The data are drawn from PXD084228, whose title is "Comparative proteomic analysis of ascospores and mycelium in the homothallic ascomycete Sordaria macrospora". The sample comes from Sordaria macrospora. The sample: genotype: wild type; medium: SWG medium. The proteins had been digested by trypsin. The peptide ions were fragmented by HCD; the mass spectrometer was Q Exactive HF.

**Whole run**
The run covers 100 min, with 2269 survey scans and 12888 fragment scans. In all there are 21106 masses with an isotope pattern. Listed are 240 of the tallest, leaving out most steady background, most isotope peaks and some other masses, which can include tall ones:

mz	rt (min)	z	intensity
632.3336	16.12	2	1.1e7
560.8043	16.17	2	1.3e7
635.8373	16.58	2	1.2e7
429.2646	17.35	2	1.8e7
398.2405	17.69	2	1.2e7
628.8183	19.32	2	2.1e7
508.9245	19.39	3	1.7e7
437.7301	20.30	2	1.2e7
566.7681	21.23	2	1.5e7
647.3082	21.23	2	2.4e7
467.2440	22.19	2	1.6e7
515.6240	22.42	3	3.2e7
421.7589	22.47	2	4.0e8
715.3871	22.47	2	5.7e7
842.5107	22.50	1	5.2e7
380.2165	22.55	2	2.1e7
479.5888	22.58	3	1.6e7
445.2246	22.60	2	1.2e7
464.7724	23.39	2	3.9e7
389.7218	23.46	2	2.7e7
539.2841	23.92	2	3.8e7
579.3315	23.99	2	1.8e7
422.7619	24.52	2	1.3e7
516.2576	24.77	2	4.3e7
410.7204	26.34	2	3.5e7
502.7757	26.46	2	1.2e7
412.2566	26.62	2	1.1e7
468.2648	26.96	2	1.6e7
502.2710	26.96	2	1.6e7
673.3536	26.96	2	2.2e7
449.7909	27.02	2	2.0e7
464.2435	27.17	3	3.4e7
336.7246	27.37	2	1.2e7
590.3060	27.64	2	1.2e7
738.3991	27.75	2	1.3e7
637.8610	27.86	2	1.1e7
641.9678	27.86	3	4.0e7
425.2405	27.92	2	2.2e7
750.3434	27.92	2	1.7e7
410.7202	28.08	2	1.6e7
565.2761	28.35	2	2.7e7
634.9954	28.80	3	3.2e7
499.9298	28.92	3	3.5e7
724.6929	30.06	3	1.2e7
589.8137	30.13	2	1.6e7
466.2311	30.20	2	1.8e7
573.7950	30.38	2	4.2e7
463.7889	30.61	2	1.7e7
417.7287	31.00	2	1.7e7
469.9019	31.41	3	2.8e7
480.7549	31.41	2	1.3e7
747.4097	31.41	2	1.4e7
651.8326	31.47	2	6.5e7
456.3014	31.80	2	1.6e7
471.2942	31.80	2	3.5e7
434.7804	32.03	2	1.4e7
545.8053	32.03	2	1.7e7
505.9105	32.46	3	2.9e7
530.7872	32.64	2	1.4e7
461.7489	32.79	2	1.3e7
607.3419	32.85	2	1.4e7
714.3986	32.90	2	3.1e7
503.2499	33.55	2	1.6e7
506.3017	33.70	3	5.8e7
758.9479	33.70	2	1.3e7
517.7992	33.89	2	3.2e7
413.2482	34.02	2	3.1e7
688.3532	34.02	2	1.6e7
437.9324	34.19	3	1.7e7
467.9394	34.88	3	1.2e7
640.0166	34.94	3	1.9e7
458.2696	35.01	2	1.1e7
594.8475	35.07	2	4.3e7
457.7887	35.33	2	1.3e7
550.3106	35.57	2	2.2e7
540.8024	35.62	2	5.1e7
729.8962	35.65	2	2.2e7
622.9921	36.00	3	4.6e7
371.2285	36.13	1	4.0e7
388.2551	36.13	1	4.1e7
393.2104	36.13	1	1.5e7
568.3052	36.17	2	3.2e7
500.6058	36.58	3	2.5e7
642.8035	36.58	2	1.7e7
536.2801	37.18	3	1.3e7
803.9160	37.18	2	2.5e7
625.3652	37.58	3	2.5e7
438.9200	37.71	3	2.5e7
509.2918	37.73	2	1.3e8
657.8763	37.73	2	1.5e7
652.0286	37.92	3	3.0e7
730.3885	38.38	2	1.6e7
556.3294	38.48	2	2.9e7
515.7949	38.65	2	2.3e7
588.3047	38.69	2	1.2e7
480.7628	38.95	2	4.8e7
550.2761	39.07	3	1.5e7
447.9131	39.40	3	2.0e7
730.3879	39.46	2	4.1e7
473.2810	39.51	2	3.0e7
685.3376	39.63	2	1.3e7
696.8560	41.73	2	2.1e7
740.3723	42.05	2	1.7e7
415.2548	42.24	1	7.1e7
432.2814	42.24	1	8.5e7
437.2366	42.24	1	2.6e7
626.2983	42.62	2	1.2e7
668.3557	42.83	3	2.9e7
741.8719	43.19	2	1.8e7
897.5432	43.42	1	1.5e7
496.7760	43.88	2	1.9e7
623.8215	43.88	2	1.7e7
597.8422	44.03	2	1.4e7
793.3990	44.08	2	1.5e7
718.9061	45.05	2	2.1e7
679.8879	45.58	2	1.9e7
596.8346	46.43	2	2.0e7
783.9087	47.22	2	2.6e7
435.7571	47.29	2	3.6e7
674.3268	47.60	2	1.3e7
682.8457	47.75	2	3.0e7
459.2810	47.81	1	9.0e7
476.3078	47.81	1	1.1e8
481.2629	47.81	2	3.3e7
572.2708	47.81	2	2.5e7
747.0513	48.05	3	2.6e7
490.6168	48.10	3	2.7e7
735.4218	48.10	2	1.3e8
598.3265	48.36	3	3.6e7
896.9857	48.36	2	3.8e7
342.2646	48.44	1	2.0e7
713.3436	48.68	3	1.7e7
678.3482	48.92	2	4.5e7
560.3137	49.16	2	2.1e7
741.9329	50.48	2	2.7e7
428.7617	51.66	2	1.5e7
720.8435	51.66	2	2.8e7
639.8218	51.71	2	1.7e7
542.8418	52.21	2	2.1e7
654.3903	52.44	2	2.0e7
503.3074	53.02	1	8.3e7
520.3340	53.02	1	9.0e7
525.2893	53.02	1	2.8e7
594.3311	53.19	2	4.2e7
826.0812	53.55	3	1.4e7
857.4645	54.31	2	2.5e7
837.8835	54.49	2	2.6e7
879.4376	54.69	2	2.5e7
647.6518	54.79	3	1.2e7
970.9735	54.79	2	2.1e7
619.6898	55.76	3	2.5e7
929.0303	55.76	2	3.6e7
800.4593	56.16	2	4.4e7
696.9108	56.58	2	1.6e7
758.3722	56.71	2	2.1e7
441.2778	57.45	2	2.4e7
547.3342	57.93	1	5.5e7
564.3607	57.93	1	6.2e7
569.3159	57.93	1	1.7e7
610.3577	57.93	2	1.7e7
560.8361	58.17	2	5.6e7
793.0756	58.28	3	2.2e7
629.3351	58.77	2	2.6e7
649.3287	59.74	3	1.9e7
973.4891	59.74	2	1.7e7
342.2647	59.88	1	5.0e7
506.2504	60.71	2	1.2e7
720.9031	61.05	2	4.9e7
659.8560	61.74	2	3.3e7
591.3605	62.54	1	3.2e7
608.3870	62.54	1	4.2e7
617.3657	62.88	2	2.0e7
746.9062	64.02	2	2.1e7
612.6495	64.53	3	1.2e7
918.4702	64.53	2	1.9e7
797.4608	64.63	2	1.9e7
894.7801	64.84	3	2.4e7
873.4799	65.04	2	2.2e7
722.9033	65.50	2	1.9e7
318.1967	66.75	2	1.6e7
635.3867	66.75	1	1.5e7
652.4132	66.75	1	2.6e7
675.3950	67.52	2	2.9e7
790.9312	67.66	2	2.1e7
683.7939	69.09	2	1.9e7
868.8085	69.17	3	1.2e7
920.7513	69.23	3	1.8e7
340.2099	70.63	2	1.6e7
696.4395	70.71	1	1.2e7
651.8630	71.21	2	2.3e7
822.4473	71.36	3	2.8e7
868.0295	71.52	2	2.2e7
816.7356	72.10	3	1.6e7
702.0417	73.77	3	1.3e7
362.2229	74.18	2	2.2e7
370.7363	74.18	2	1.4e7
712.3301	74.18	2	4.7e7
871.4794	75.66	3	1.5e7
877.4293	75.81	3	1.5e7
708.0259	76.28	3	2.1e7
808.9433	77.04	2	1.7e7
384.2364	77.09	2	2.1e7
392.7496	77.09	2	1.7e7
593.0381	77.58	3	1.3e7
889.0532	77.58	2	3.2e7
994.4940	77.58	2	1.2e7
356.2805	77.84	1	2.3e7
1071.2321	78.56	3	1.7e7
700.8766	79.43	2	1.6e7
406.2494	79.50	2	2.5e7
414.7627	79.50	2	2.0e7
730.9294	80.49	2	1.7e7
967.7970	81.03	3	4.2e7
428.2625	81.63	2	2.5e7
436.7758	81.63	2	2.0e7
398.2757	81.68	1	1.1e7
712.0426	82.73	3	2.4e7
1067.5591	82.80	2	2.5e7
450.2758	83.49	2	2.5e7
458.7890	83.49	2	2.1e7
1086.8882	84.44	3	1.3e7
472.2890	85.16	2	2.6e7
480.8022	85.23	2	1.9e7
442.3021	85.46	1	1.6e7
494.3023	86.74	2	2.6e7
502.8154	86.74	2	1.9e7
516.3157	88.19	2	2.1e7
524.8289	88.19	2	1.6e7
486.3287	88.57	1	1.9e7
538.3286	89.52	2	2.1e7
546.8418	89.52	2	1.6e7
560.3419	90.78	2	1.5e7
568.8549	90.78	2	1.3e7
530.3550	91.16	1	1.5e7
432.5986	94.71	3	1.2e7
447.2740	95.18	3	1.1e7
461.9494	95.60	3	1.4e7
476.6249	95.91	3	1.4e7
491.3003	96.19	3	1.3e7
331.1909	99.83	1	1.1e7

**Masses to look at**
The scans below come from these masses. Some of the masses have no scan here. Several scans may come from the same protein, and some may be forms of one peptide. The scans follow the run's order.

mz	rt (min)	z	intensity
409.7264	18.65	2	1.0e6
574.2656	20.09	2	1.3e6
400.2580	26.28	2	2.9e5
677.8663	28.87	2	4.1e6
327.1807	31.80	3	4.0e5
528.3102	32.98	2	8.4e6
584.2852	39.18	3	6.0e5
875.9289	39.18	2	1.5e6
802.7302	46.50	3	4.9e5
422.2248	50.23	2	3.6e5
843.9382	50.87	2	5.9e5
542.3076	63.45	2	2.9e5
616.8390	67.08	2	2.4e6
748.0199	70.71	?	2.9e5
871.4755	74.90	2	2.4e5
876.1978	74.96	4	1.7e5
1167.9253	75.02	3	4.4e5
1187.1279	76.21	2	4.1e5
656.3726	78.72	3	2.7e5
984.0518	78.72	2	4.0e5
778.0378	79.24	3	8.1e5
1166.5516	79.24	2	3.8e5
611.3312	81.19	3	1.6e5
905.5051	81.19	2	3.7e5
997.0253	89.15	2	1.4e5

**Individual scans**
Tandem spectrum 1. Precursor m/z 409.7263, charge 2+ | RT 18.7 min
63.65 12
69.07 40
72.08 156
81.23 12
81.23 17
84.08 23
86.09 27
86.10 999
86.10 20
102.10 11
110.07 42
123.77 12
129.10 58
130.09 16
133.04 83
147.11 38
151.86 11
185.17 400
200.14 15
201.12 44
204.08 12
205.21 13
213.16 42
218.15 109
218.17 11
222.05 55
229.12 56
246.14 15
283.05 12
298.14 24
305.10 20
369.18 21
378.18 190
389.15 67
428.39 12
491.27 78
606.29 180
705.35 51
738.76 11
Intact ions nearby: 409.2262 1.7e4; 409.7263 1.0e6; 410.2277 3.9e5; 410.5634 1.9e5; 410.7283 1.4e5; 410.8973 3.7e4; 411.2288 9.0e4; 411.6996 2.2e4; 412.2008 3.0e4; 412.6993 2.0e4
What each peak is: 147.11 -> y(1) | 218.15 -> y(2) | 378.18 -> y(3) | 491.27 -> y(4) | 606.29 -> y(5) | 705.35 -> y(6) | 213.16 -> b(2) | 129.10 -> y(1)-H2O | 130.09 -> y(1)-NH3 | 200.14 -> y(2)-H2O | 201.12 -> y(2)-NH3 | 185.17 -> a(2) | 229.12 -> int(DI) | 389.15 -> int(DIC(cam)) | 72.08 -> imm(V) | 84.08 -> imm(K-NH3) | 86.10 -> imm(L/I) | 133.04 -> imm(C(cam))
Potential peptides:
1. IVDIC(cam)AK: 0.99
Source protein: Curved DNA-binding protein (SMACR_01860, A0A8S8ZYR5)

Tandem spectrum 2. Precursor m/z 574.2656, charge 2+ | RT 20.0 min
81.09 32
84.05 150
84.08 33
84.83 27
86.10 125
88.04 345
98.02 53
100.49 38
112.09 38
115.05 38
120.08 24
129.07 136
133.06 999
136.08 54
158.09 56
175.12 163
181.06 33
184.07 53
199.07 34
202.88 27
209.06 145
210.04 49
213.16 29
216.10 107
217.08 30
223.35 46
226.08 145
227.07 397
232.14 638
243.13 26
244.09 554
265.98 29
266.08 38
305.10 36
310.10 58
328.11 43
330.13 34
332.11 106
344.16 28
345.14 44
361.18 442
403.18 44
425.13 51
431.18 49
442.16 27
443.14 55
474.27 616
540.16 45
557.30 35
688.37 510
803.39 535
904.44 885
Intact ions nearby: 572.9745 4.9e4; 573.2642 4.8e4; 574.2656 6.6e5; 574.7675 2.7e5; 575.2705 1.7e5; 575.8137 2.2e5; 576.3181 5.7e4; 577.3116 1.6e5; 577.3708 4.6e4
What each peak is: 175.12 -> y(1) | 232.14 -> y(2) | 361.18 -> y(3) | 474.27 -> y(4) | 688.37 -> y(6) | 803.39 -> y(7) | 904.44 -> y(8) | 244.09 -> b(2) | 345.14 -> b(3) | 158.09 -> y(1)-NH3 | 344.16 -> y(3)-NH3 | 226.08 -> b(2)-H2O | 227.07 -> b(2)-NH3 | 328.11 -> b(3)-NH3 | 442.16 -> b(4)-H2O | 443.14 -> b(4)-NH3 | 88.04 -> a(1) | 216.10 -> a(2) | 199.07 -> int(TD-H2O) | 213.16 -> int(VI) | 217.08 -> int(TD) | 243.13 -> int(IE) | 332.11 -> int(TDD) | 431.18 -> int(TDDV) | 84.05 -> imm(E-H2O) | 86.10 -> imm(L/I) | 112.09 -> imm(R-NH3)
Potential peptides:
1. DQTDDVIEGR: 0.99
Source protein: Curved DNA-binding protein (SMACR_01860, A0A8S8ZYR5)

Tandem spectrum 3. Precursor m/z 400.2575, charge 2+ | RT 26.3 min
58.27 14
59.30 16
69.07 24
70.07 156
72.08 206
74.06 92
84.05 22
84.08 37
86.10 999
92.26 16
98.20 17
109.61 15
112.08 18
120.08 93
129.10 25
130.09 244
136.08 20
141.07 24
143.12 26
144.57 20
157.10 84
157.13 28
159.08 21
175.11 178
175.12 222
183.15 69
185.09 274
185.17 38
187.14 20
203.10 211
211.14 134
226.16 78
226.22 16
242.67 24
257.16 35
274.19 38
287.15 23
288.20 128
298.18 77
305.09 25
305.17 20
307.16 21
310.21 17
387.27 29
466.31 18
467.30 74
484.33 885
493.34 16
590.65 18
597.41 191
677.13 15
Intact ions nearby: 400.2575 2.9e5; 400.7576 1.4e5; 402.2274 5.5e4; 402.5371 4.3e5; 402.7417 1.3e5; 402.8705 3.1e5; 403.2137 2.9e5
What each peak is: 175.12 -> y(1) | 274.19 -> y(2) | 387.27 -> y(3) | 484.33 -> y(4) | 242.67 -> y(4)^2 | 597.41 -> y(5) | 203.10 -> b(2) | 257.16 -> y(2)-NH3 | 467.30 -> y(4)-NH3 | 185.09 -> b(2)-H2O | 298.18 -> b(3)-H2O | 74.06 -> a(1) | 175.11 -> a(2) | 183.15 -> int(IP-CO) | 211.14 -> int(IP) | 310.21 -> int(PLV) | 70.07 -> imm(P) | 72.08 -> imm(V) | 86.10 -> imm(L/I)
Potential peptides:
1. TTIPLVR: 0.99
Source protein: Amidohydrolase-related domain-containing protein (SMACR_02181, A0A8S8ZTF0)

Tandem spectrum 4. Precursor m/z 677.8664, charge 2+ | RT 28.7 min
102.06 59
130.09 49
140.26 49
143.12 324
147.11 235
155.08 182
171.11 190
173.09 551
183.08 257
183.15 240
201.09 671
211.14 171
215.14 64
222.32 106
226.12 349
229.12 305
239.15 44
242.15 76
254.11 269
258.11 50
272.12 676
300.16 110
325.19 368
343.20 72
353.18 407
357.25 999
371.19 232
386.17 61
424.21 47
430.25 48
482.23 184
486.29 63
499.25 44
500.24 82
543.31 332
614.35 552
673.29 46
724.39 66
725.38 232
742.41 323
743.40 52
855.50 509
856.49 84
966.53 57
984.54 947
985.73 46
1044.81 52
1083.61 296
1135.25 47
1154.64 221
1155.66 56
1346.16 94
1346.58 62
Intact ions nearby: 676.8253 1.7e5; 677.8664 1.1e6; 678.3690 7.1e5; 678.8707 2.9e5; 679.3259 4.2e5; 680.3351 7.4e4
What each peak is: 147.11 -> y(1) | 357.25 -> y(3) | 486.29 -> y(4) | 543.31 -> y(5) | 614.35 -> y(6) | 742.41 -> y(7) | 855.50 -> y(8) | 984.54 -> y(9) | 1083.61 -> y(10) | 1154.64 -> y(11) | 201.09 -> b(2) | 272.12 -> b(3) | 371.19 -> b(4) | 500.24 -> b(5) | 130.09 -> y(1)-NH3 | 724.39 -> y(7)-H2O | 725.38 -> y(7)-NH3 | 966.53 -> y(9)-H2O | 183.08 -> b(2)-H2O | 254.11 -> b(3)-H2O | 353.18 -> b(4)-H2O | 482.23 -> b(5)-H2O | 102.06 -> a(1) | 173.09 -> a(2) | 343.20 -> a(4) | 143.12 -> int(AV-CO) | 171.11 -> int(AV) | 183.15 -> int(PI-CO) | 211.14 -> int(PI) | 229.12 -> int(VE) | 242.15 -> int(IQ) | 258.11 -> int(AGE) | 300.16 -> int(AVE) | 386.17 -> int(QAGE)
Potential peptides:
1. EAAVEIQAGEPIK: 0.99
Source protein: Curved DNA-binding protein (SMACR_01860, A0A8S8ZYR5)

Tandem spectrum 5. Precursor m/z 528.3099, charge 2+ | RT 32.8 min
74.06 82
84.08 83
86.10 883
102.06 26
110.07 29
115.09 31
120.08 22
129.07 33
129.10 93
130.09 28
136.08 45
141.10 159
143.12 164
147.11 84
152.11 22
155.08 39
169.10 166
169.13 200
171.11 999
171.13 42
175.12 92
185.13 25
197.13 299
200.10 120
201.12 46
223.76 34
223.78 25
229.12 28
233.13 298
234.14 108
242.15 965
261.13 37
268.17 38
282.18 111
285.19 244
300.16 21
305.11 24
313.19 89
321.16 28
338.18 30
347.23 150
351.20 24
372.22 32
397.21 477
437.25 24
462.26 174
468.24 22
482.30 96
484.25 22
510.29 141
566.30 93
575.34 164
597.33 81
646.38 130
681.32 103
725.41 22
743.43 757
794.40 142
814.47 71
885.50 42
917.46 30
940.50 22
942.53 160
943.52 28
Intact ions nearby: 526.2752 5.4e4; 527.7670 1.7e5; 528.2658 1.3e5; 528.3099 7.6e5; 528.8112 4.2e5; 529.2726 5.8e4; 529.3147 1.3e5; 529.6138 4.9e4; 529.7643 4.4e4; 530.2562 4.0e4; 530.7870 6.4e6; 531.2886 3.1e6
What each peak is: 147.11 -> y(1) | 234.14 -> y(2) | 347.23 -> y(3) | 462.26 -> y(4) | 575.34 -> y(5) | 646.38 -> y(6) | 743.43 -> y(7) | 372.22 -> y(7)^2 | 814.47 -> y(8) | 885.50 -> y(9) | 942.53 -> y(10) | 171.11 -> b(2) | 242.15 -> b(3) | 313.19 -> b(4) | 129.10 -> y(1)-H2O | 130.09 -> y(1)-NH3 | 725.41 -> y(7)-H2O | 143.12 -> a(2) | 285.19 -> a(4) | 129.07 -> int(GA) | 141.10 -> int(AP-CO) | 169.10 -> int(AP) | 185.13 -> int(AL) | 200.10 -> int(GAA) | 201.12 -> int(LS) | 229.12 -> int(LD) | 282.18 -> int(PAL) | 300.16 -> int(ALD) | 397.21 -> int(PALD) | 510.29 -> int(PALDL) | 597.33 -> int(PALDLS) | 84.08 -> imm(K-NH3) | 86.10 -> imm(L/I)
Potential peptides:
1. LGAAPALDLSK: 0.99
Source protein: Curved DNA-binding protein (SMACR_01860, A0A8S8ZYR5)

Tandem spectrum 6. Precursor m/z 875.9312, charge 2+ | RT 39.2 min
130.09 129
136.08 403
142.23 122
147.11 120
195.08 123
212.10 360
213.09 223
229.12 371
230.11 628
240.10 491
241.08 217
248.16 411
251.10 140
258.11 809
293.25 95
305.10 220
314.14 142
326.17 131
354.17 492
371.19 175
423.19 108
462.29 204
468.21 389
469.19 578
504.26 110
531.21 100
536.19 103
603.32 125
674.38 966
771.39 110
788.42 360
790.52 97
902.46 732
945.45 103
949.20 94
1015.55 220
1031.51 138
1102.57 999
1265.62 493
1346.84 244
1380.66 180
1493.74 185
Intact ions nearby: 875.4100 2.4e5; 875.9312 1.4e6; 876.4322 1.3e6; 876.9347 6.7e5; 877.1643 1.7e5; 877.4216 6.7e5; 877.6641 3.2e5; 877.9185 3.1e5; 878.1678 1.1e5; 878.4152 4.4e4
What each peak is: 147.11 -> y(1) | 248.16 -> y(2) | 462.29 -> y(4) | 674.38 -> y(6) | 788.42 -> y(7) | 902.46 -> y(8) | 1015.55 -> y(9) | 1102.57 -> y(10) | 1265.62 -> y(11) | 1380.66 -> y(12) | 1493.74 -> y(13) | 258.11 -> b(2) | 371.19 -> b(3) | 130.09 -> y(1)-NH3 | 771.39 -> y(7)-NH3 | 240.10 -> b(2)-H2O | 241.08 -> b(2)-NH3 | 354.17 -> b(3)-NH3 | 468.21 -> b(4)-H2O | 469.19 -> b(4)-NH3 | 230.11 -> a(2) | 212.10 -> int(NP) | 213.09 -> int(PD) | 229.12 -> int(ID) | 251.10 -> int(YS) | 314.14 -> int(PDT) | 136.08 -> imm(Y)
Potential peptides:
1. QEIDYSLNNPDTLTK: 0.99
Source protein: Curved DNA-binding protein (SMACR_01860, A0A8S8ZYR5)

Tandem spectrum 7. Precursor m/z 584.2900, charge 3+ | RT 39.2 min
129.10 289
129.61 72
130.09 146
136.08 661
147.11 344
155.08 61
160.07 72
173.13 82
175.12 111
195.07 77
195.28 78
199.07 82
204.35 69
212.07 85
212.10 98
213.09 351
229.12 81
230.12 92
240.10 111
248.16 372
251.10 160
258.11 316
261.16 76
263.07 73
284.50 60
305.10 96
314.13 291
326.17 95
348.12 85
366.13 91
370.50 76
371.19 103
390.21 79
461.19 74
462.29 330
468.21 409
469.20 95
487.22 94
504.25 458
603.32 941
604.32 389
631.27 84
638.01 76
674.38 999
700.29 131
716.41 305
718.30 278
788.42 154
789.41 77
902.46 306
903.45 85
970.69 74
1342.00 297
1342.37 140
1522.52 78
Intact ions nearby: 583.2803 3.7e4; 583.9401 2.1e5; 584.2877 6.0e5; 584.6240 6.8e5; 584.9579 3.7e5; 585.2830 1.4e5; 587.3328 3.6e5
The same neutral mass as scan 6, in a different charge state and at about the same time. Shared peaks include that scan's b(2), b(3), y(1), y(2), y(4), y(6), y(7) and y(8).
What each peak is: 147.11 -> y(1) | 248.16 -> y(2) | 462.29 -> y(4) | 674.38 -> y(6) | 788.42 -> y(7) | 902.46 -> y(8) | 258.11 -> b(2) | 371.19 -> b(3) | 129.10 -> y(1)-H2O | 130.09 -> y(1)-NH3 | 240.10 -> b(2)-H2O | 468.21 -> b(4)-H2O | 469.20 -> b(4)-NH3 | 631.27 -> b(5)-H2O | 718.30 -> b(6)-H2O | 230.12 -> a(2) | 212.10 -> int(NP) | 213.09 -> int(PD) | 229.12 -> int(ID) | 251.10 -> int(YS) | 314.13 -> int(PDT) | 366.13 -> int(DYS) | 136.08 -> imm(Y)
Potential peptides:
1. QEIDYSLNNPDTLTK: 0.99
Source protein: Curved DNA-binding protein (SMACR_01860, A0A8S8ZYR5)

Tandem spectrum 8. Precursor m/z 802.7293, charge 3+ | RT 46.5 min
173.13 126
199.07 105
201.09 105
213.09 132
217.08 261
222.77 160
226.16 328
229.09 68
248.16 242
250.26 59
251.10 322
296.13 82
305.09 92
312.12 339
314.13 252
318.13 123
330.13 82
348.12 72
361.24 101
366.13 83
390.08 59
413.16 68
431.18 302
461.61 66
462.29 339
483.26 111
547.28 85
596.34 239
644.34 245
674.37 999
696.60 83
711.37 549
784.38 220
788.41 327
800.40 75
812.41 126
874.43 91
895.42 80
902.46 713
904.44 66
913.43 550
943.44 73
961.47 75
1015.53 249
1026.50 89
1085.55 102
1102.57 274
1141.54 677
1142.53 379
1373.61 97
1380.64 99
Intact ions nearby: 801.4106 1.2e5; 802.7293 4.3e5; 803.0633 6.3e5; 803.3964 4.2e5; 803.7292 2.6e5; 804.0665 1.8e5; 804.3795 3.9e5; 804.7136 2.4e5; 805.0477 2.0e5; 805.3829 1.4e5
Against scan 7, the neutral mass is about 655.32 Da heavier. Recurring here: scan 7's y(2), y(4), y(6), y(7) and y(8). Moved by the same mass: scan 7's b(2) to 913.43 (b(8) here), b(3) to 1026.50 (b(9) here).
What each peak is: 248.16 -> y(2) | 361.24 -> y(3) | 462.29 -> y(4) | 674.37 -> y(6) | 788.41 -> y(7) | 902.46 -> y(8) | 1015.53 -> y(9) | 1102.57 -> y(10) | 1380.64 -> y(12) | 201.09 -> b(2) | 330.13 -> b(3) | 431.18 -> b(4) | 784.38 -> b(7) | 913.43 -> b(8) | 1026.50 -> b(9) | 1141.54 -> b(10) | 1085.55 -> y(10)-NH3 | 312.12 -> b(3)-H2O | 413.16 -> b(4)-H2O | 895.42 -> b(8)-H2O | 1373.61 -> b(12)-H2O | 199.07 -> int(SE-H2O) | 213.09 -> int(PD) | 217.08 -> int(SE) | 226.16 -> int(PK) | 229.09 -> int(NN) | 251.10 -> int(YS) | 296.13 -> int(PDT-H2O) | 314.13 -> int(PDT) | 318.13 -> int(SET) | 348.12 -> int(DYS-H2O) | 366.13 -> int(DYS) | 483.26 -> int(PKQE) | 596.34 -> int(PKQEI) | 711.37 -> int(PKQEID)
Potential peptides:
1. (ac)-ASETPKQEIDYSLNNPDTLTK: 0.99
Source protein: Curved DNA-binding protein (SMACR_01860, A0A8S8ZYR5)

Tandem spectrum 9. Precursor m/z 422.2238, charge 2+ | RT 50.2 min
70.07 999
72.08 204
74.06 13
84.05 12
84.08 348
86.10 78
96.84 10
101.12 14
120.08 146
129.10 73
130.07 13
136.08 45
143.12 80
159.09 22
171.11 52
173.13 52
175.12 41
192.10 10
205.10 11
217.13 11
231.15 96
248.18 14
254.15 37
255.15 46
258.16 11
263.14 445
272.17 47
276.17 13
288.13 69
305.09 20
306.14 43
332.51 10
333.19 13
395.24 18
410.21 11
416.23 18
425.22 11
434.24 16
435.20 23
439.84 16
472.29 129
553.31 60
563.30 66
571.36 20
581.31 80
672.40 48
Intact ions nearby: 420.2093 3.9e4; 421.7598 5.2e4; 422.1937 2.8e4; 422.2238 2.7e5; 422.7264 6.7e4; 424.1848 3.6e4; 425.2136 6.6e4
What each peak is: 263.14 -> y(2) | 410.21 -> y(3) | 276.17 -> b(2) | 333.19 -> b(3) | 434.24 -> b(4) | 581.31 -> b(5) | 258.16 -> b(2)-H2O | 416.23 -> b(4)-H2O | 563.30 -> b(5)-H2O | 248.18 -> a(2) | 553.31 -> a(5) | 205.10 -> int(FG) | 288.13 -> int(FGT-H2O) | 306.14 -> int(FGT) | 70.07 -> imm(P) | 74.06 -> imm(T) | 84.08 -> imm(K-NH3) | 120.08 -> imm(F)
Potential peptides:
1. KFGTFPF: 0.90
Source protein: Curved DNA-binding protein (SMACR_01860, A0A8S8ZYR5)

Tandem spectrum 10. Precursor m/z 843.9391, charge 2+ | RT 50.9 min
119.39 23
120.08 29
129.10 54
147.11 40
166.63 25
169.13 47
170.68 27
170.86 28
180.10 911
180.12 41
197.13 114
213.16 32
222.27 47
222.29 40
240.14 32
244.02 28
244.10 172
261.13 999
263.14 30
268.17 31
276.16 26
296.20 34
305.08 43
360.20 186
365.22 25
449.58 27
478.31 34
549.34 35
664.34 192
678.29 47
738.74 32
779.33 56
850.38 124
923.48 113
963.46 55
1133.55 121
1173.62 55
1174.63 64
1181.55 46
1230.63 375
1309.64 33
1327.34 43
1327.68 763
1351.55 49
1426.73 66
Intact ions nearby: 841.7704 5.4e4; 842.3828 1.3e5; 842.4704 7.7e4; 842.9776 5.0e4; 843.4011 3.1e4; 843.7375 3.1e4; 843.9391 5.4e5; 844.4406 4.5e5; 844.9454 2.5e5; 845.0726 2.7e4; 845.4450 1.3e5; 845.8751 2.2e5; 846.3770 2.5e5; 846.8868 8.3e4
What each peak is: 147.11 -> y(1) | 276.16 -> y(2) | 678.29 -> y(6) | 779.33 -> y(7) | 850.38 -> y(8) | 963.46 -> y(9) | 1133.55 -> y(11) | 1230.63 -> y(12) | 1327.68 -> y(13) | 664.34 -> y(13)^2 | 1426.73 -> y(14) | 261.13 -> b(2) | 360.20 -> b(3) | 129.10 -> y(1)-H2O | 1309.64 -> y(13)-H2O | 197.13 -> b(2)-CH4SO | 296.20 -> b(3)-CH4SO | 268.17 -> int(PGL) | 365.22 -> int(PPGL) | 478.31 -> int(PPGLL) | 549.34 -> int(PPGLLA)
Potential peptides:
1. LM(ox)VPPGLLATGTDEEK: 0.99
Source protein: Curved DNA-binding protein (SMACR_01860, A0A8S8ZYR5)

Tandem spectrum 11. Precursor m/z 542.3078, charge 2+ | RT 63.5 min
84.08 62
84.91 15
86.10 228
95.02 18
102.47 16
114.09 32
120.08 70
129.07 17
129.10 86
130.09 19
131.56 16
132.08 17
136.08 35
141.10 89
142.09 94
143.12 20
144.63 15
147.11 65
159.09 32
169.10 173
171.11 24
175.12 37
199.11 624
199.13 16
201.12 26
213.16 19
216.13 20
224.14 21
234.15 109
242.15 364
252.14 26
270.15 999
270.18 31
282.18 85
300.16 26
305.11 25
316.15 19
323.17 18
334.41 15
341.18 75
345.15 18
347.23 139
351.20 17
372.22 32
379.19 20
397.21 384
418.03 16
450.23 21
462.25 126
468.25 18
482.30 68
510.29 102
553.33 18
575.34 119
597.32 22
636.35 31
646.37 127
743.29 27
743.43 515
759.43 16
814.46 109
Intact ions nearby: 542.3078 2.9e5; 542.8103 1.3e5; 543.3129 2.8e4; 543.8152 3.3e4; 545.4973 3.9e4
Against scan 5, this peptide measures about 28.00 Da heavier. Recurring here: scan 5's y(2), y(3), y(4), y(5), y(6), y(7), y(7)^2 and y(8). Shifted by that mass: scan 5's b(2) to 199.11, b(3) to 270.15, b(4) to 341.18.
What each peak is: 147.11 -> y(1) | 234.15 -> y(2) | 347.23 -> y(3) | 462.25 -> y(4) | 575.34 -> y(5) | 646.37 -> y(6) | 743.43 -> y(7) | 372.22 -> y(7)^2 | 814.46 -> y(8) | 142.09 -> b(1) | 199.11 -> b(2) | 270.15 -> b(3) | 341.18 -> b(4) | 129.10 -> y(1)-H2O | 130.09 -> y(1)-NH3 | 216.13 -> y(2)-H2O | 252.14 -> b(3)-H2O | 323.17 -> b(4)-H2O | 114.09 -> a(1) | 171.11 -> a(2) | 242.15 -> a(3) | 129.07 -> int(GA) | 141.10 -> int(AP-CO) | 169.10 -> int(AP) | 201.12 -> int(LS) | 282.18 -> int(PAL) | 300.16 -> int(ALD) | 316.15 -> int(DLS) | 397.21 -> int(PALD) | 510.29 -> int(PALDL) | 597.32 -> int(PALDLS) | 84.08 -> imm(K-NH3) | 86.10 -> imm(L/I)
Potential peptides:
1. (fo)-LGAAPALDLSK: 0.85
Source protein: Curved DNA-binding protein (SMACR_01860, A0A8S8ZYR5)

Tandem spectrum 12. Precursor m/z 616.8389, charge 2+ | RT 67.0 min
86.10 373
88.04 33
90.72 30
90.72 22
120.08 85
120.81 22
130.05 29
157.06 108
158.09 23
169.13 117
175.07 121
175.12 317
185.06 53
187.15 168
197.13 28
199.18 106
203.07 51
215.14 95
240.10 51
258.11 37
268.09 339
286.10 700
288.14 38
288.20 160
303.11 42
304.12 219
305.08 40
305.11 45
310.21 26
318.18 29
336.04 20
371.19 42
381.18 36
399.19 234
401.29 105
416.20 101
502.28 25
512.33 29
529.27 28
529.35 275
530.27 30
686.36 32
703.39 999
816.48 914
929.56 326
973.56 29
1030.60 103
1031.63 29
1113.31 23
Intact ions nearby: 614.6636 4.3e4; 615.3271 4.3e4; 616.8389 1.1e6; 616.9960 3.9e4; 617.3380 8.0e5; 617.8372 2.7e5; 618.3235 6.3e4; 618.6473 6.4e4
What each peak is: no ion series assigned
Potential peptides: no confident match

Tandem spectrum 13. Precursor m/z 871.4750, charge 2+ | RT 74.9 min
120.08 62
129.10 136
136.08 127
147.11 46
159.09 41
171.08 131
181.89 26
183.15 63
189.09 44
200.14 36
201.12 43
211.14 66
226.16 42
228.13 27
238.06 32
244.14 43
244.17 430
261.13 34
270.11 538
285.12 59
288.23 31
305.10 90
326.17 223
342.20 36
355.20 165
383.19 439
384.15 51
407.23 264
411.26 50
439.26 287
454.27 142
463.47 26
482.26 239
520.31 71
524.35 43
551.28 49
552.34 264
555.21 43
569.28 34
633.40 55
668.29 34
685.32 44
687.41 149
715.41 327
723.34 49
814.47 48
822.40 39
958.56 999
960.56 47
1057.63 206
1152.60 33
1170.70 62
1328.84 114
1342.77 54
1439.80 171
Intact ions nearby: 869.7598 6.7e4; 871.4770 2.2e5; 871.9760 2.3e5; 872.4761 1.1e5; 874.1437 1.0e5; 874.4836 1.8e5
What each peak is: 147.11 -> y(1) | 244.17 -> y(2) | 407.23 -> y(3) | 520.31 -> y(4) | 633.40 -> y(5) | 958.56 -> y(8) | 1057.63 -> y(9) | 1170.70 -> y(10) | 1342.77 -> y(12) | 1439.80 -> y(13) | 189.09 -> b(2) | 685.32 -> b(7) | 129.10 -> y(1)-H2O | 226.16 -> y(2)-H2O | 171.08 -> b(2)-H2O | 285.12 -> b(3)-H2O | 555.21 -> b(6)-NH3 | 668.29 -> b(7)-NH3 | 183.15 -> int(PI-CO) | 211.14 -> int(PI) | 261.13 -> int(YP) | 270.11 -> int(PGD) | 326.17 -> int(PID) | 342.20 -> int(IDL) | 383.19 -> int(PGDL) | 439.26 -> int(PIDL) | 482.26 -> int(PGDLV) | 552.34 -> int(PIDLL) | 715.41 -> int(PIDLLY) | 136.08 -> imm(Y)
Potential peptides:
1. STNPGDLVPIDLLYPK: 0.99
Source protein: GA4 desaturase (SMACR_01528, A0A8S8ZZE0)

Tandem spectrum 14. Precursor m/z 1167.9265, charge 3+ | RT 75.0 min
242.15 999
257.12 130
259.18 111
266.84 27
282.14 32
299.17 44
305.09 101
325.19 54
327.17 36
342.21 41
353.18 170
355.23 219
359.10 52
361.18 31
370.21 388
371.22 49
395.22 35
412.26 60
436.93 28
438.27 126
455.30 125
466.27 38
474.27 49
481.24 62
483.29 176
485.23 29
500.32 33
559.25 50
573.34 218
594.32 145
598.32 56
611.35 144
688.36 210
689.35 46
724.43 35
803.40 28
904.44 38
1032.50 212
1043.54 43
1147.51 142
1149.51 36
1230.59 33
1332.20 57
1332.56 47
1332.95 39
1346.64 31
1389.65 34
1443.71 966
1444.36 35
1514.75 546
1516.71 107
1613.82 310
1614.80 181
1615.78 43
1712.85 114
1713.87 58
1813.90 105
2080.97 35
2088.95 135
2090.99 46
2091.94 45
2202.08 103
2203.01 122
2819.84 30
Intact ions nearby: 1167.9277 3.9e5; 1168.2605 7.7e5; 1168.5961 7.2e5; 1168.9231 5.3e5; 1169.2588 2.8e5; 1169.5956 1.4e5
Relative to scan 2, the neutral mass is about 2354.24 Da heavier. The peaks in common include that scan's y(3), y(4), y(6), y(7) and y(8).
What each peak is: 361.18 -> y(3) | 474.27 -> y(4) | 573.34 -> y(5) | 688.36 -> y(6) | 803.40 -> y(7) | 904.44 -> y(8) | 1032.50 -> y(9) | 1147.51 -> y(10) | 1346.64 -> y(12) | 1443.71 -> y(13) | 1514.75 -> y(14) | 1613.82 -> y(15) | 1712.85 -> y(16) | 1813.90 -> y(17) | 2088.95 -> y(19) | 2202.08 -> y(20) | 1389.65 -> y(26)^2 | 242.15 -> b(2) | 355.23 -> b(3) | 412.26 -> b(4) | 483.29 -> b(5) | 611.35 -> b(6) | 724.43 -> b(7) | 1043.54 -> b(10) | 395.22 -> b(4)-NH3 | 466.27 -> b(5)-NH3 | 594.32 -> b(6)-NH3 | 455.30 -> a(5) | 257.12 -> int(GAQ) | 299.17 -> int(QLG) | 370.21 -> int(QLGA)
Potential peptides:
1. IQLGAQIDGFGSIIC(cam)DTVVAPAKDQTDDVIEGR: 0.99
Source protein: Curved DNA-binding protein (SMACR_01860, A0A8S8ZYR5)

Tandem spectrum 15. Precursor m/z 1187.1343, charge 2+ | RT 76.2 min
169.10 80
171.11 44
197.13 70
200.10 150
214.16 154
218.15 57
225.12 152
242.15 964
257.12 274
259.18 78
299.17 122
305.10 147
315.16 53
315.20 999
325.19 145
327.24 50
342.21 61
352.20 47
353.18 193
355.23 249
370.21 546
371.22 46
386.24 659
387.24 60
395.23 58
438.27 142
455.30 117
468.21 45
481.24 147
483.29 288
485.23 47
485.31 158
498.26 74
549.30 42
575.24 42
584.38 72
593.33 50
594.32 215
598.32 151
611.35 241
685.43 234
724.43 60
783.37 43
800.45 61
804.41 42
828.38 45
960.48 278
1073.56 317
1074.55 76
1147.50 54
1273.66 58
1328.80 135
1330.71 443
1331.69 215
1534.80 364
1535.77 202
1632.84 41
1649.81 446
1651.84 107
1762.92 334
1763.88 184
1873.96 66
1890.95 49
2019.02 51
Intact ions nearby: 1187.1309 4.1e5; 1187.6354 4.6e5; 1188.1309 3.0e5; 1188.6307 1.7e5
Relative to scan 14, the neutral mass is about 1128.50 Da lighter. Shared peaks include scan 14's b(2), b(3), b(5), b(6) and b(7). Shifted by that mass: scan 14's y(13) to 315.20 (y(3) here), y(14) to 386.24 (y(4) here), y(15) to 485.31 (y(5) here), y(20) to 1073.56 (y(10) here).
What each peak is: 218.15 -> y(2) | 315.20 -> y(3) | 386.24 -> y(4) | 485.31 -> y(5) | 584.38 -> y(6) | 685.43 -> y(7) | 800.45 -> y(8) | 960.48 -> y(9) | 1073.56 -> y(10) | 1330.71 -> y(13) | 1534.80 -> y(15) | 1649.81 -> y(16) | 1762.92 -> y(17) | 1890.95 -> y(18) | 2019.02 -> y(20) | 242.15 -> b(2) | 355.23 -> b(3) | 483.29 -> b(5) | 611.35 -> b(6) | 724.43 -> b(7) | 1873.96 -> y(18)-NH3 | 225.12 -> b(2)-NH3 | 395.23 -> b(4)-NH3 | 593.33 -> b(6)-H2O | 594.32 -> b(6)-NH3 | 214.16 -> a(2) | 327.24 -> a(3) | 455.30 -> a(5) | 169.10 -> int(AP) | 171.11 -> int(LG) | 200.10 -> int(AQ) | 257.12 -> int(GAQ) | 299.17 -> int(QLG) | 370.21 -> int(QLGA)
Potential peptides:
1. IQLGAQIDGFGSIIC(cam)DTVVAPAK: 0.99
Source protein: Curved DNA-binding protein (SMACR_01860, A0A8S8ZYR5)

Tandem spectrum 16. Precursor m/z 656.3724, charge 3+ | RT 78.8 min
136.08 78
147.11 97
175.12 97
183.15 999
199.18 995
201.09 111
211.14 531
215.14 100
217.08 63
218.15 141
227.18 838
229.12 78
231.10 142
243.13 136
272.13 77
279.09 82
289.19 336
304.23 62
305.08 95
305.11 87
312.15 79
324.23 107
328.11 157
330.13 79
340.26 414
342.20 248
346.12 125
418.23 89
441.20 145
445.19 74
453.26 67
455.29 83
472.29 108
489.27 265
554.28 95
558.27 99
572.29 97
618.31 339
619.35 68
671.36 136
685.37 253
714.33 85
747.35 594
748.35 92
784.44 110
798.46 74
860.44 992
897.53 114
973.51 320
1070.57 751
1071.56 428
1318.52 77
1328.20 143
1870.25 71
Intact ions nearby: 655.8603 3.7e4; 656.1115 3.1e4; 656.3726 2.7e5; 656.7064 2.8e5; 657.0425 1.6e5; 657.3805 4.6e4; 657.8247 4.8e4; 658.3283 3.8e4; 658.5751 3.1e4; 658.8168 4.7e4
What each peak is: 147.11 -> y(1) | 218.15 -> y(2) | 289.19 -> y(3) | 418.23 -> y(4) | 489.27 -> y(5) | 618.31 -> y(6) | 747.35 -> y(7) | 860.44 -> y(8) | 973.51 -> y(9) | 1070.57 -> y(10) | 227.18 -> b(2) | 340.26 -> b(3) | 798.46 -> b(7) | 897.53 -> b(8) | 199.18 -> a(2) | 183.15 -> int(PI-CO) | 201.09 -> int(EA) | 211.14 -> int(PI) | 215.14 -> int(LE-CO) | 217.08 -> int(DT) | 229.12 -> int(LD) | 231.10 -> int(TE) | 243.13 -> int(LE) | 272.13 -> int(AEA) | 324.23 -> int(PIL) | 328.11 -> int(DTE-H2O) | 330.13 -> int(EEA) | 342.20 -> int(LLD) | 346.12 -> int(DTE) | 455.29 -> int(ILLD)
Potential peptides:
1. LILLDTEVPILEEAEAAK: 0.99
Source protein: Amidohydrolase-related domain-containing protein (SMACR_02181, A0A8S8ZTF0)

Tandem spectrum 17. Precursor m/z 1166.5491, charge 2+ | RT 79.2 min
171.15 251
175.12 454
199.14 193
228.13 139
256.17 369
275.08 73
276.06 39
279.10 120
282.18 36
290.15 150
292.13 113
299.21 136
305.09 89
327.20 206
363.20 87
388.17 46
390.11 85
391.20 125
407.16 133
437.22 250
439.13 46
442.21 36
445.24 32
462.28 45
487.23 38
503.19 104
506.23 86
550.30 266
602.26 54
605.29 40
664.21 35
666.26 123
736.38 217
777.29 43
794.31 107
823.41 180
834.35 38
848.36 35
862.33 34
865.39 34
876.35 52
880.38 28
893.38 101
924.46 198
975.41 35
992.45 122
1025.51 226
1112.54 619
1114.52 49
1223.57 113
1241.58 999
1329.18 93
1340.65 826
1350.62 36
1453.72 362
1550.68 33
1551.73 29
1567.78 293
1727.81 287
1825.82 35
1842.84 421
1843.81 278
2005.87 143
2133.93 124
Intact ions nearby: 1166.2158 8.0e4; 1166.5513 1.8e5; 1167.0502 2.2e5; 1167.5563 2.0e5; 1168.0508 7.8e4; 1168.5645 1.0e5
What each peak is: 175.12 -> y(1) | 290.15 -> y(2) | 437.22 -> y(3) | 550.30 -> y(4) | 736.38 -> y(5) | 823.41 -> y(6) | 924.46 -> y(7) | 1025.51 -> y(8) | 1112.54 -> y(9) | 1241.58 -> y(10) | 1340.65 -> y(11) | 1453.72 -> y(12) | 1567.78 -> y(13) | 1727.81 -> y(14) | 1842.84 -> y(15) | 2005.87 -> y(16) | 2133.93 -> y(18) | 199.14 -> b(2) | 256.17 -> b(3) | 327.20 -> b(4) | 605.29 -> b(6) | 992.45 -> b(9) | 1223.57 -> y(10)-H2O | 1825.82 -> y(15)-NH3 | 862.33 -> b(8)-NH3 | 975.41 -> b(9)-NH3 | 171.15 -> a(2) | 299.21 -> a(4) | 228.13 -> int(NL) | 275.08 -> int(C(cam)N) | 276.06 -> int(DC(cam)) | 279.10 -> int(YD) | 292.13 -> int(GAY) | 388.17 -> int(C(cam)NL) | 390.11 -> int(DC(cam)N) | 391.20 -> int(VGAY) | 407.16 -> int(GAYD) | 439.13 -> int(YDC(cam)) | 487.23 -> int(C(cam)NLV) | 503.19 -> int(DC(cam)NL)
Potential peptides:
1. VVGAYDC(cam)NLVESTTSWLFDR: 0.99
Source protein: Curved DNA-binding protein (SMACR_01860, A0A8S8ZYR5)

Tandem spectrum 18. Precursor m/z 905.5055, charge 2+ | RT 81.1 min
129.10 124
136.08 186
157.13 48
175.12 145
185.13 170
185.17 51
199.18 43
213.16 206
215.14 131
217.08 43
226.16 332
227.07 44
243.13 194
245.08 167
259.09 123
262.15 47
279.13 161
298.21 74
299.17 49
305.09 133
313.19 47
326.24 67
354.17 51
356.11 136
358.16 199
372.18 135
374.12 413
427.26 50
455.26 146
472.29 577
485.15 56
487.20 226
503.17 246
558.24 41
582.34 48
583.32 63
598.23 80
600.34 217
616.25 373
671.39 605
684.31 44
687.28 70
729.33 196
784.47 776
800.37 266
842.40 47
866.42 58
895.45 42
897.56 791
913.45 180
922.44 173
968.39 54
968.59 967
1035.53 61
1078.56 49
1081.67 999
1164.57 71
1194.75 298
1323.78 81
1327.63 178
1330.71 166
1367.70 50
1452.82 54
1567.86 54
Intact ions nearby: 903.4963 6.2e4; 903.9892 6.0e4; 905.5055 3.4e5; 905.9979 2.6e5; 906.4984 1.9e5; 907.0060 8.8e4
What each peak is: 175.12 -> y(1) | 262.15 -> y(2) | 472.29 -> y(4) | 600.34 -> y(5) | 671.39 -> y(6) | 784.47 -> y(7) | 897.56 -> y(8) | 968.59 -> y(9) | 1081.67 -> y(10) | 1194.75 -> y(11) | 1323.78 -> y(12) | 1452.82 -> y(13) | 1567.86 -> y(14) | 243.13 -> b(2) | 358.16 -> b(3) | 487.20 -> b(4) | 616.25 -> b(5) | 729.33 -> b(6) | 842.40 -> b(7) | 913.45 -> b(8) | 455.26 -> y(4)-NH3 | 582.34 -> y(5)-H2O | 583.32 -> y(5)-NH3 | 598.23 -> b(5)-H2O | 895.45 -> b(8)-H2O | 215.14 -> a(2) | 157.13 -> int(LA-CO) | 185.13 -> int(LA) | 217.08 -> int(ED-CO) | 227.07 -> int(ED-H2O) | 245.08 -> int(ED) | 259.09 -> int(EE) | 298.21 -> int(ILA) | 313.19 -> int(LAQ) | 354.17 -> int(EEI-H2O) | 356.11 -> int(EDE-H2O) | 372.18 -> int(EEI) | 374.12 -> int(EDE) | 427.26 -> int(EILA) | 503.17 -> int(EDEE)
Potential peptides:
1. IEDEEILAILAQPLSR: 0.99
Source protein: Curved DNA-binding protein (SMACR_01860, A0A8S8ZYR5)

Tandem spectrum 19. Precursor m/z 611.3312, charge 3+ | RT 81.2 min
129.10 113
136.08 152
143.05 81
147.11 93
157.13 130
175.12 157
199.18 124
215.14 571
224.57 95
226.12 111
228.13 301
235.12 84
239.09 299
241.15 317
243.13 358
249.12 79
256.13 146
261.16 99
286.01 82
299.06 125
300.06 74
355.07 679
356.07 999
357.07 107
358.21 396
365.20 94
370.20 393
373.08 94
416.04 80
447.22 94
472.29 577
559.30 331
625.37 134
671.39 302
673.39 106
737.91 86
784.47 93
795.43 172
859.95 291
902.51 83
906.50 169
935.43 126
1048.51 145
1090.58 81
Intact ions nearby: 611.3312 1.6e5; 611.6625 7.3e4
Relative to scan 18, the neutral mass is about 21.98 Da heavier. Shared peaks include that scan's b(2), y(1), y(4), y(6) and y(7). Shifted by that mass: that scan's b(8) to 935.43.
What each peak is: 175.12 -> y(1) | 472.29 -> y(4) | 671.39 -> y(6) | 784.47 -> y(7) | 673.39 -> y(12)^2 | 737.91 -> y(13)^2 | 795.43 -> y(14)^2 | 859.95 -> y(15)^2 | 243.13 -> b(2) | 935.43 -> b(8) | 1048.51 -> b(9) | 358.21 -> y(3)-NH3 | 228.13 -> y(4)-NH3^2 | 215.14 -> a(2)
Potential peptides:
1. IEDEEILAILAQPLSR + a sodium ion in place of a proton (+21.982 Da) (site open): 0.90
Source protein: Curved DNA-binding protein (SMACR_01860, A0A8S8ZYR5)

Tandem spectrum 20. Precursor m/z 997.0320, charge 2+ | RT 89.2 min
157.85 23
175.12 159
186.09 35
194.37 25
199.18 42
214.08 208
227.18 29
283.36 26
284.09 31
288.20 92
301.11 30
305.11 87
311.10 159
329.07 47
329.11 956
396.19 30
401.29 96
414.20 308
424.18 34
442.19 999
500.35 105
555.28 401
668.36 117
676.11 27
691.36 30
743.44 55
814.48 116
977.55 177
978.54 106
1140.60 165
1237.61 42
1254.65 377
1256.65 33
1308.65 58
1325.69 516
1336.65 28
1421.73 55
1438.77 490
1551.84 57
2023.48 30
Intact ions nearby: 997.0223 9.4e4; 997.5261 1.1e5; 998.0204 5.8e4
What each peak is: 175.12 -> y(1) | 288.20 -> y(2) | 401.29 -> y(3) | 500.35 -> y(4) | 743.44 -> y(6) | 814.48 -> y(7) | 977.55 -> y(8) | 1140.60 -> y(9) | 1254.65 -> y(10) | 1325.69 -> y(11) | 1438.77 -> y(12) | 1551.84 -> y(13) | 214.08 -> b(2) | 329.11 -> b(3) | 442.19 -> b(4) | 555.28 -> b(5) | 668.36 -> b(6) | 1237.61 -> y(10)-NH3 | 1308.65 -> y(11)-NH3 | 1421.73 -> y(12)-NH3 | 311.10 -> b(3)-H2O | 424.18 -> b(4)-H2O | 186.09 -> a(2) | 301.11 -> a(3) | 414.20 -> a(4) | 199.18 -> int(LI-CO) | 227.18 -> int(LI)
Potential peptides:
1. (fo)-NADLILANYYANEVLLR: 0.90
Source protein: Curved DNA-binding protein (SMACR_01860, A0A8S8ZYR5)

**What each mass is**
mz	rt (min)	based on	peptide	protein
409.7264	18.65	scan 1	IVDIC(cam)AK	Curved DNA-binding protein (A0A8S8ZYR5)
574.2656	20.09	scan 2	DQTDDVIEGR	Curved DNA-binding protein (A0A8S8ZYR5)
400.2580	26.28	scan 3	TTIPLVR	Amidohydrolase-related domain-containing protein (A0A8S8ZTF0)
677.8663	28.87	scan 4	EAAVEIQAGEPIK	Curved DNA-binding protein (A0A8S8ZYR5)
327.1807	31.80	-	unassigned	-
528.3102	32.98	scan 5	LGAAPALDLSK	Curved DNA-binding protein (A0A8S8ZYR5)
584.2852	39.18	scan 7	QEIDYSLNNPDTLTK	Curved DNA-binding protein (A0A8S8ZYR5)
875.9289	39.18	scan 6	QEIDYSLNNPDTLTK	Curved DNA-binding protein (A0A8S8ZYR5)
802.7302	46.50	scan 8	(ac)-ASETPKQEIDYSLNNPDTLTK	Curved DNA-binding protein (A0A8S8ZYR5)
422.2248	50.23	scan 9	KFGTFPF	Curved DNA-binding protein (A0A8S8ZYR5)
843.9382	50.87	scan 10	LM(ox)VPPGLLATGTDEEK	Curved DNA-binding protein (A0A8S8ZYR5)
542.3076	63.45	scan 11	(fo)-LGAAPALDLSK	Curved DNA-binding protein (A0A8S8ZYR5)
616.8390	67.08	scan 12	unassigned	-
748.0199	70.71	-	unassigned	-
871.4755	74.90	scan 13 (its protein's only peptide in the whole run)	STNPGDLVPIDLLYPK	GA4 desaturase (A0A8S8ZZE0) (rests on one peptide)
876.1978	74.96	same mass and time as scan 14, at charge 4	IQLGAQIDGFGSIIC(cam)DTVVAPAKDQTDDVIEGR	Curved DNA-binding protein (A0A8S8ZYR5)
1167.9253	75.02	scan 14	IQLGAQIDGFGSIIC(cam)DTVVAPAKDQTDDVIEGR	Curved DNA-binding protein (A0A8S8ZYR5)
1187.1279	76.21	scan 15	IQLGAQIDGFGSIIC(cam)DTVVAPAK	Curved DNA-binding protein (A0A8S8ZYR5)
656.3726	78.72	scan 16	LILLDTEVPILEEAEAAK	Amidohydrolase-related domain-containing protein (A0A8S8ZTF0)
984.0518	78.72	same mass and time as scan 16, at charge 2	LILLDTEVPILEEAEAAK	Amidohydrolase-related domain-containing protein (A0A8S8ZTF0)
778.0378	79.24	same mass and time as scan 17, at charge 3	VVGAYDC(cam)NLVESTTSWLFDR	Curved DNA-binding protein (A0A8S8ZYR5)
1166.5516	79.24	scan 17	VVGAYDC(cam)NLVESTTSWLFDR	Curved DNA-binding protein (A0A8S8ZYR5)
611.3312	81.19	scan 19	IEDEEILAILAQPLSR with a sodium ion in place of a proton (+21.982 Da) (unlocalised)	Curved DNA-binding protein (A0A8S8ZYR5)
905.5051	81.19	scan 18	IEDEEILAILAQPLSR	Curved DNA-binding protein (A0A8S8ZYR5)
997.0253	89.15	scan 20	(fo)-NADLILANYYANEVLLR	Curved DNA-binding protein (A0A8S8ZYR5)

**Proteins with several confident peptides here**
- Scans 1, 2, 4, 5, 6, 7, 8, 9, 10, 11, 14, 15, 17, 18, 19 and 20: 13 peptides of Curved DNA-binding protein (SMACR_01860, A0A8S8ZYR5). These scans cover residues 2-22, 47-53, 99-177, 198-217, 293-299, 354-364 and 371-386 of its 410 residues.
- Scans 3 and 16: 2 peptides of Amidohydrolase-related domain-containing protein (SMACR_02181, A0A8S8ZTF0). These scans cover residues 28-34 and 44-61 of its 394 residues.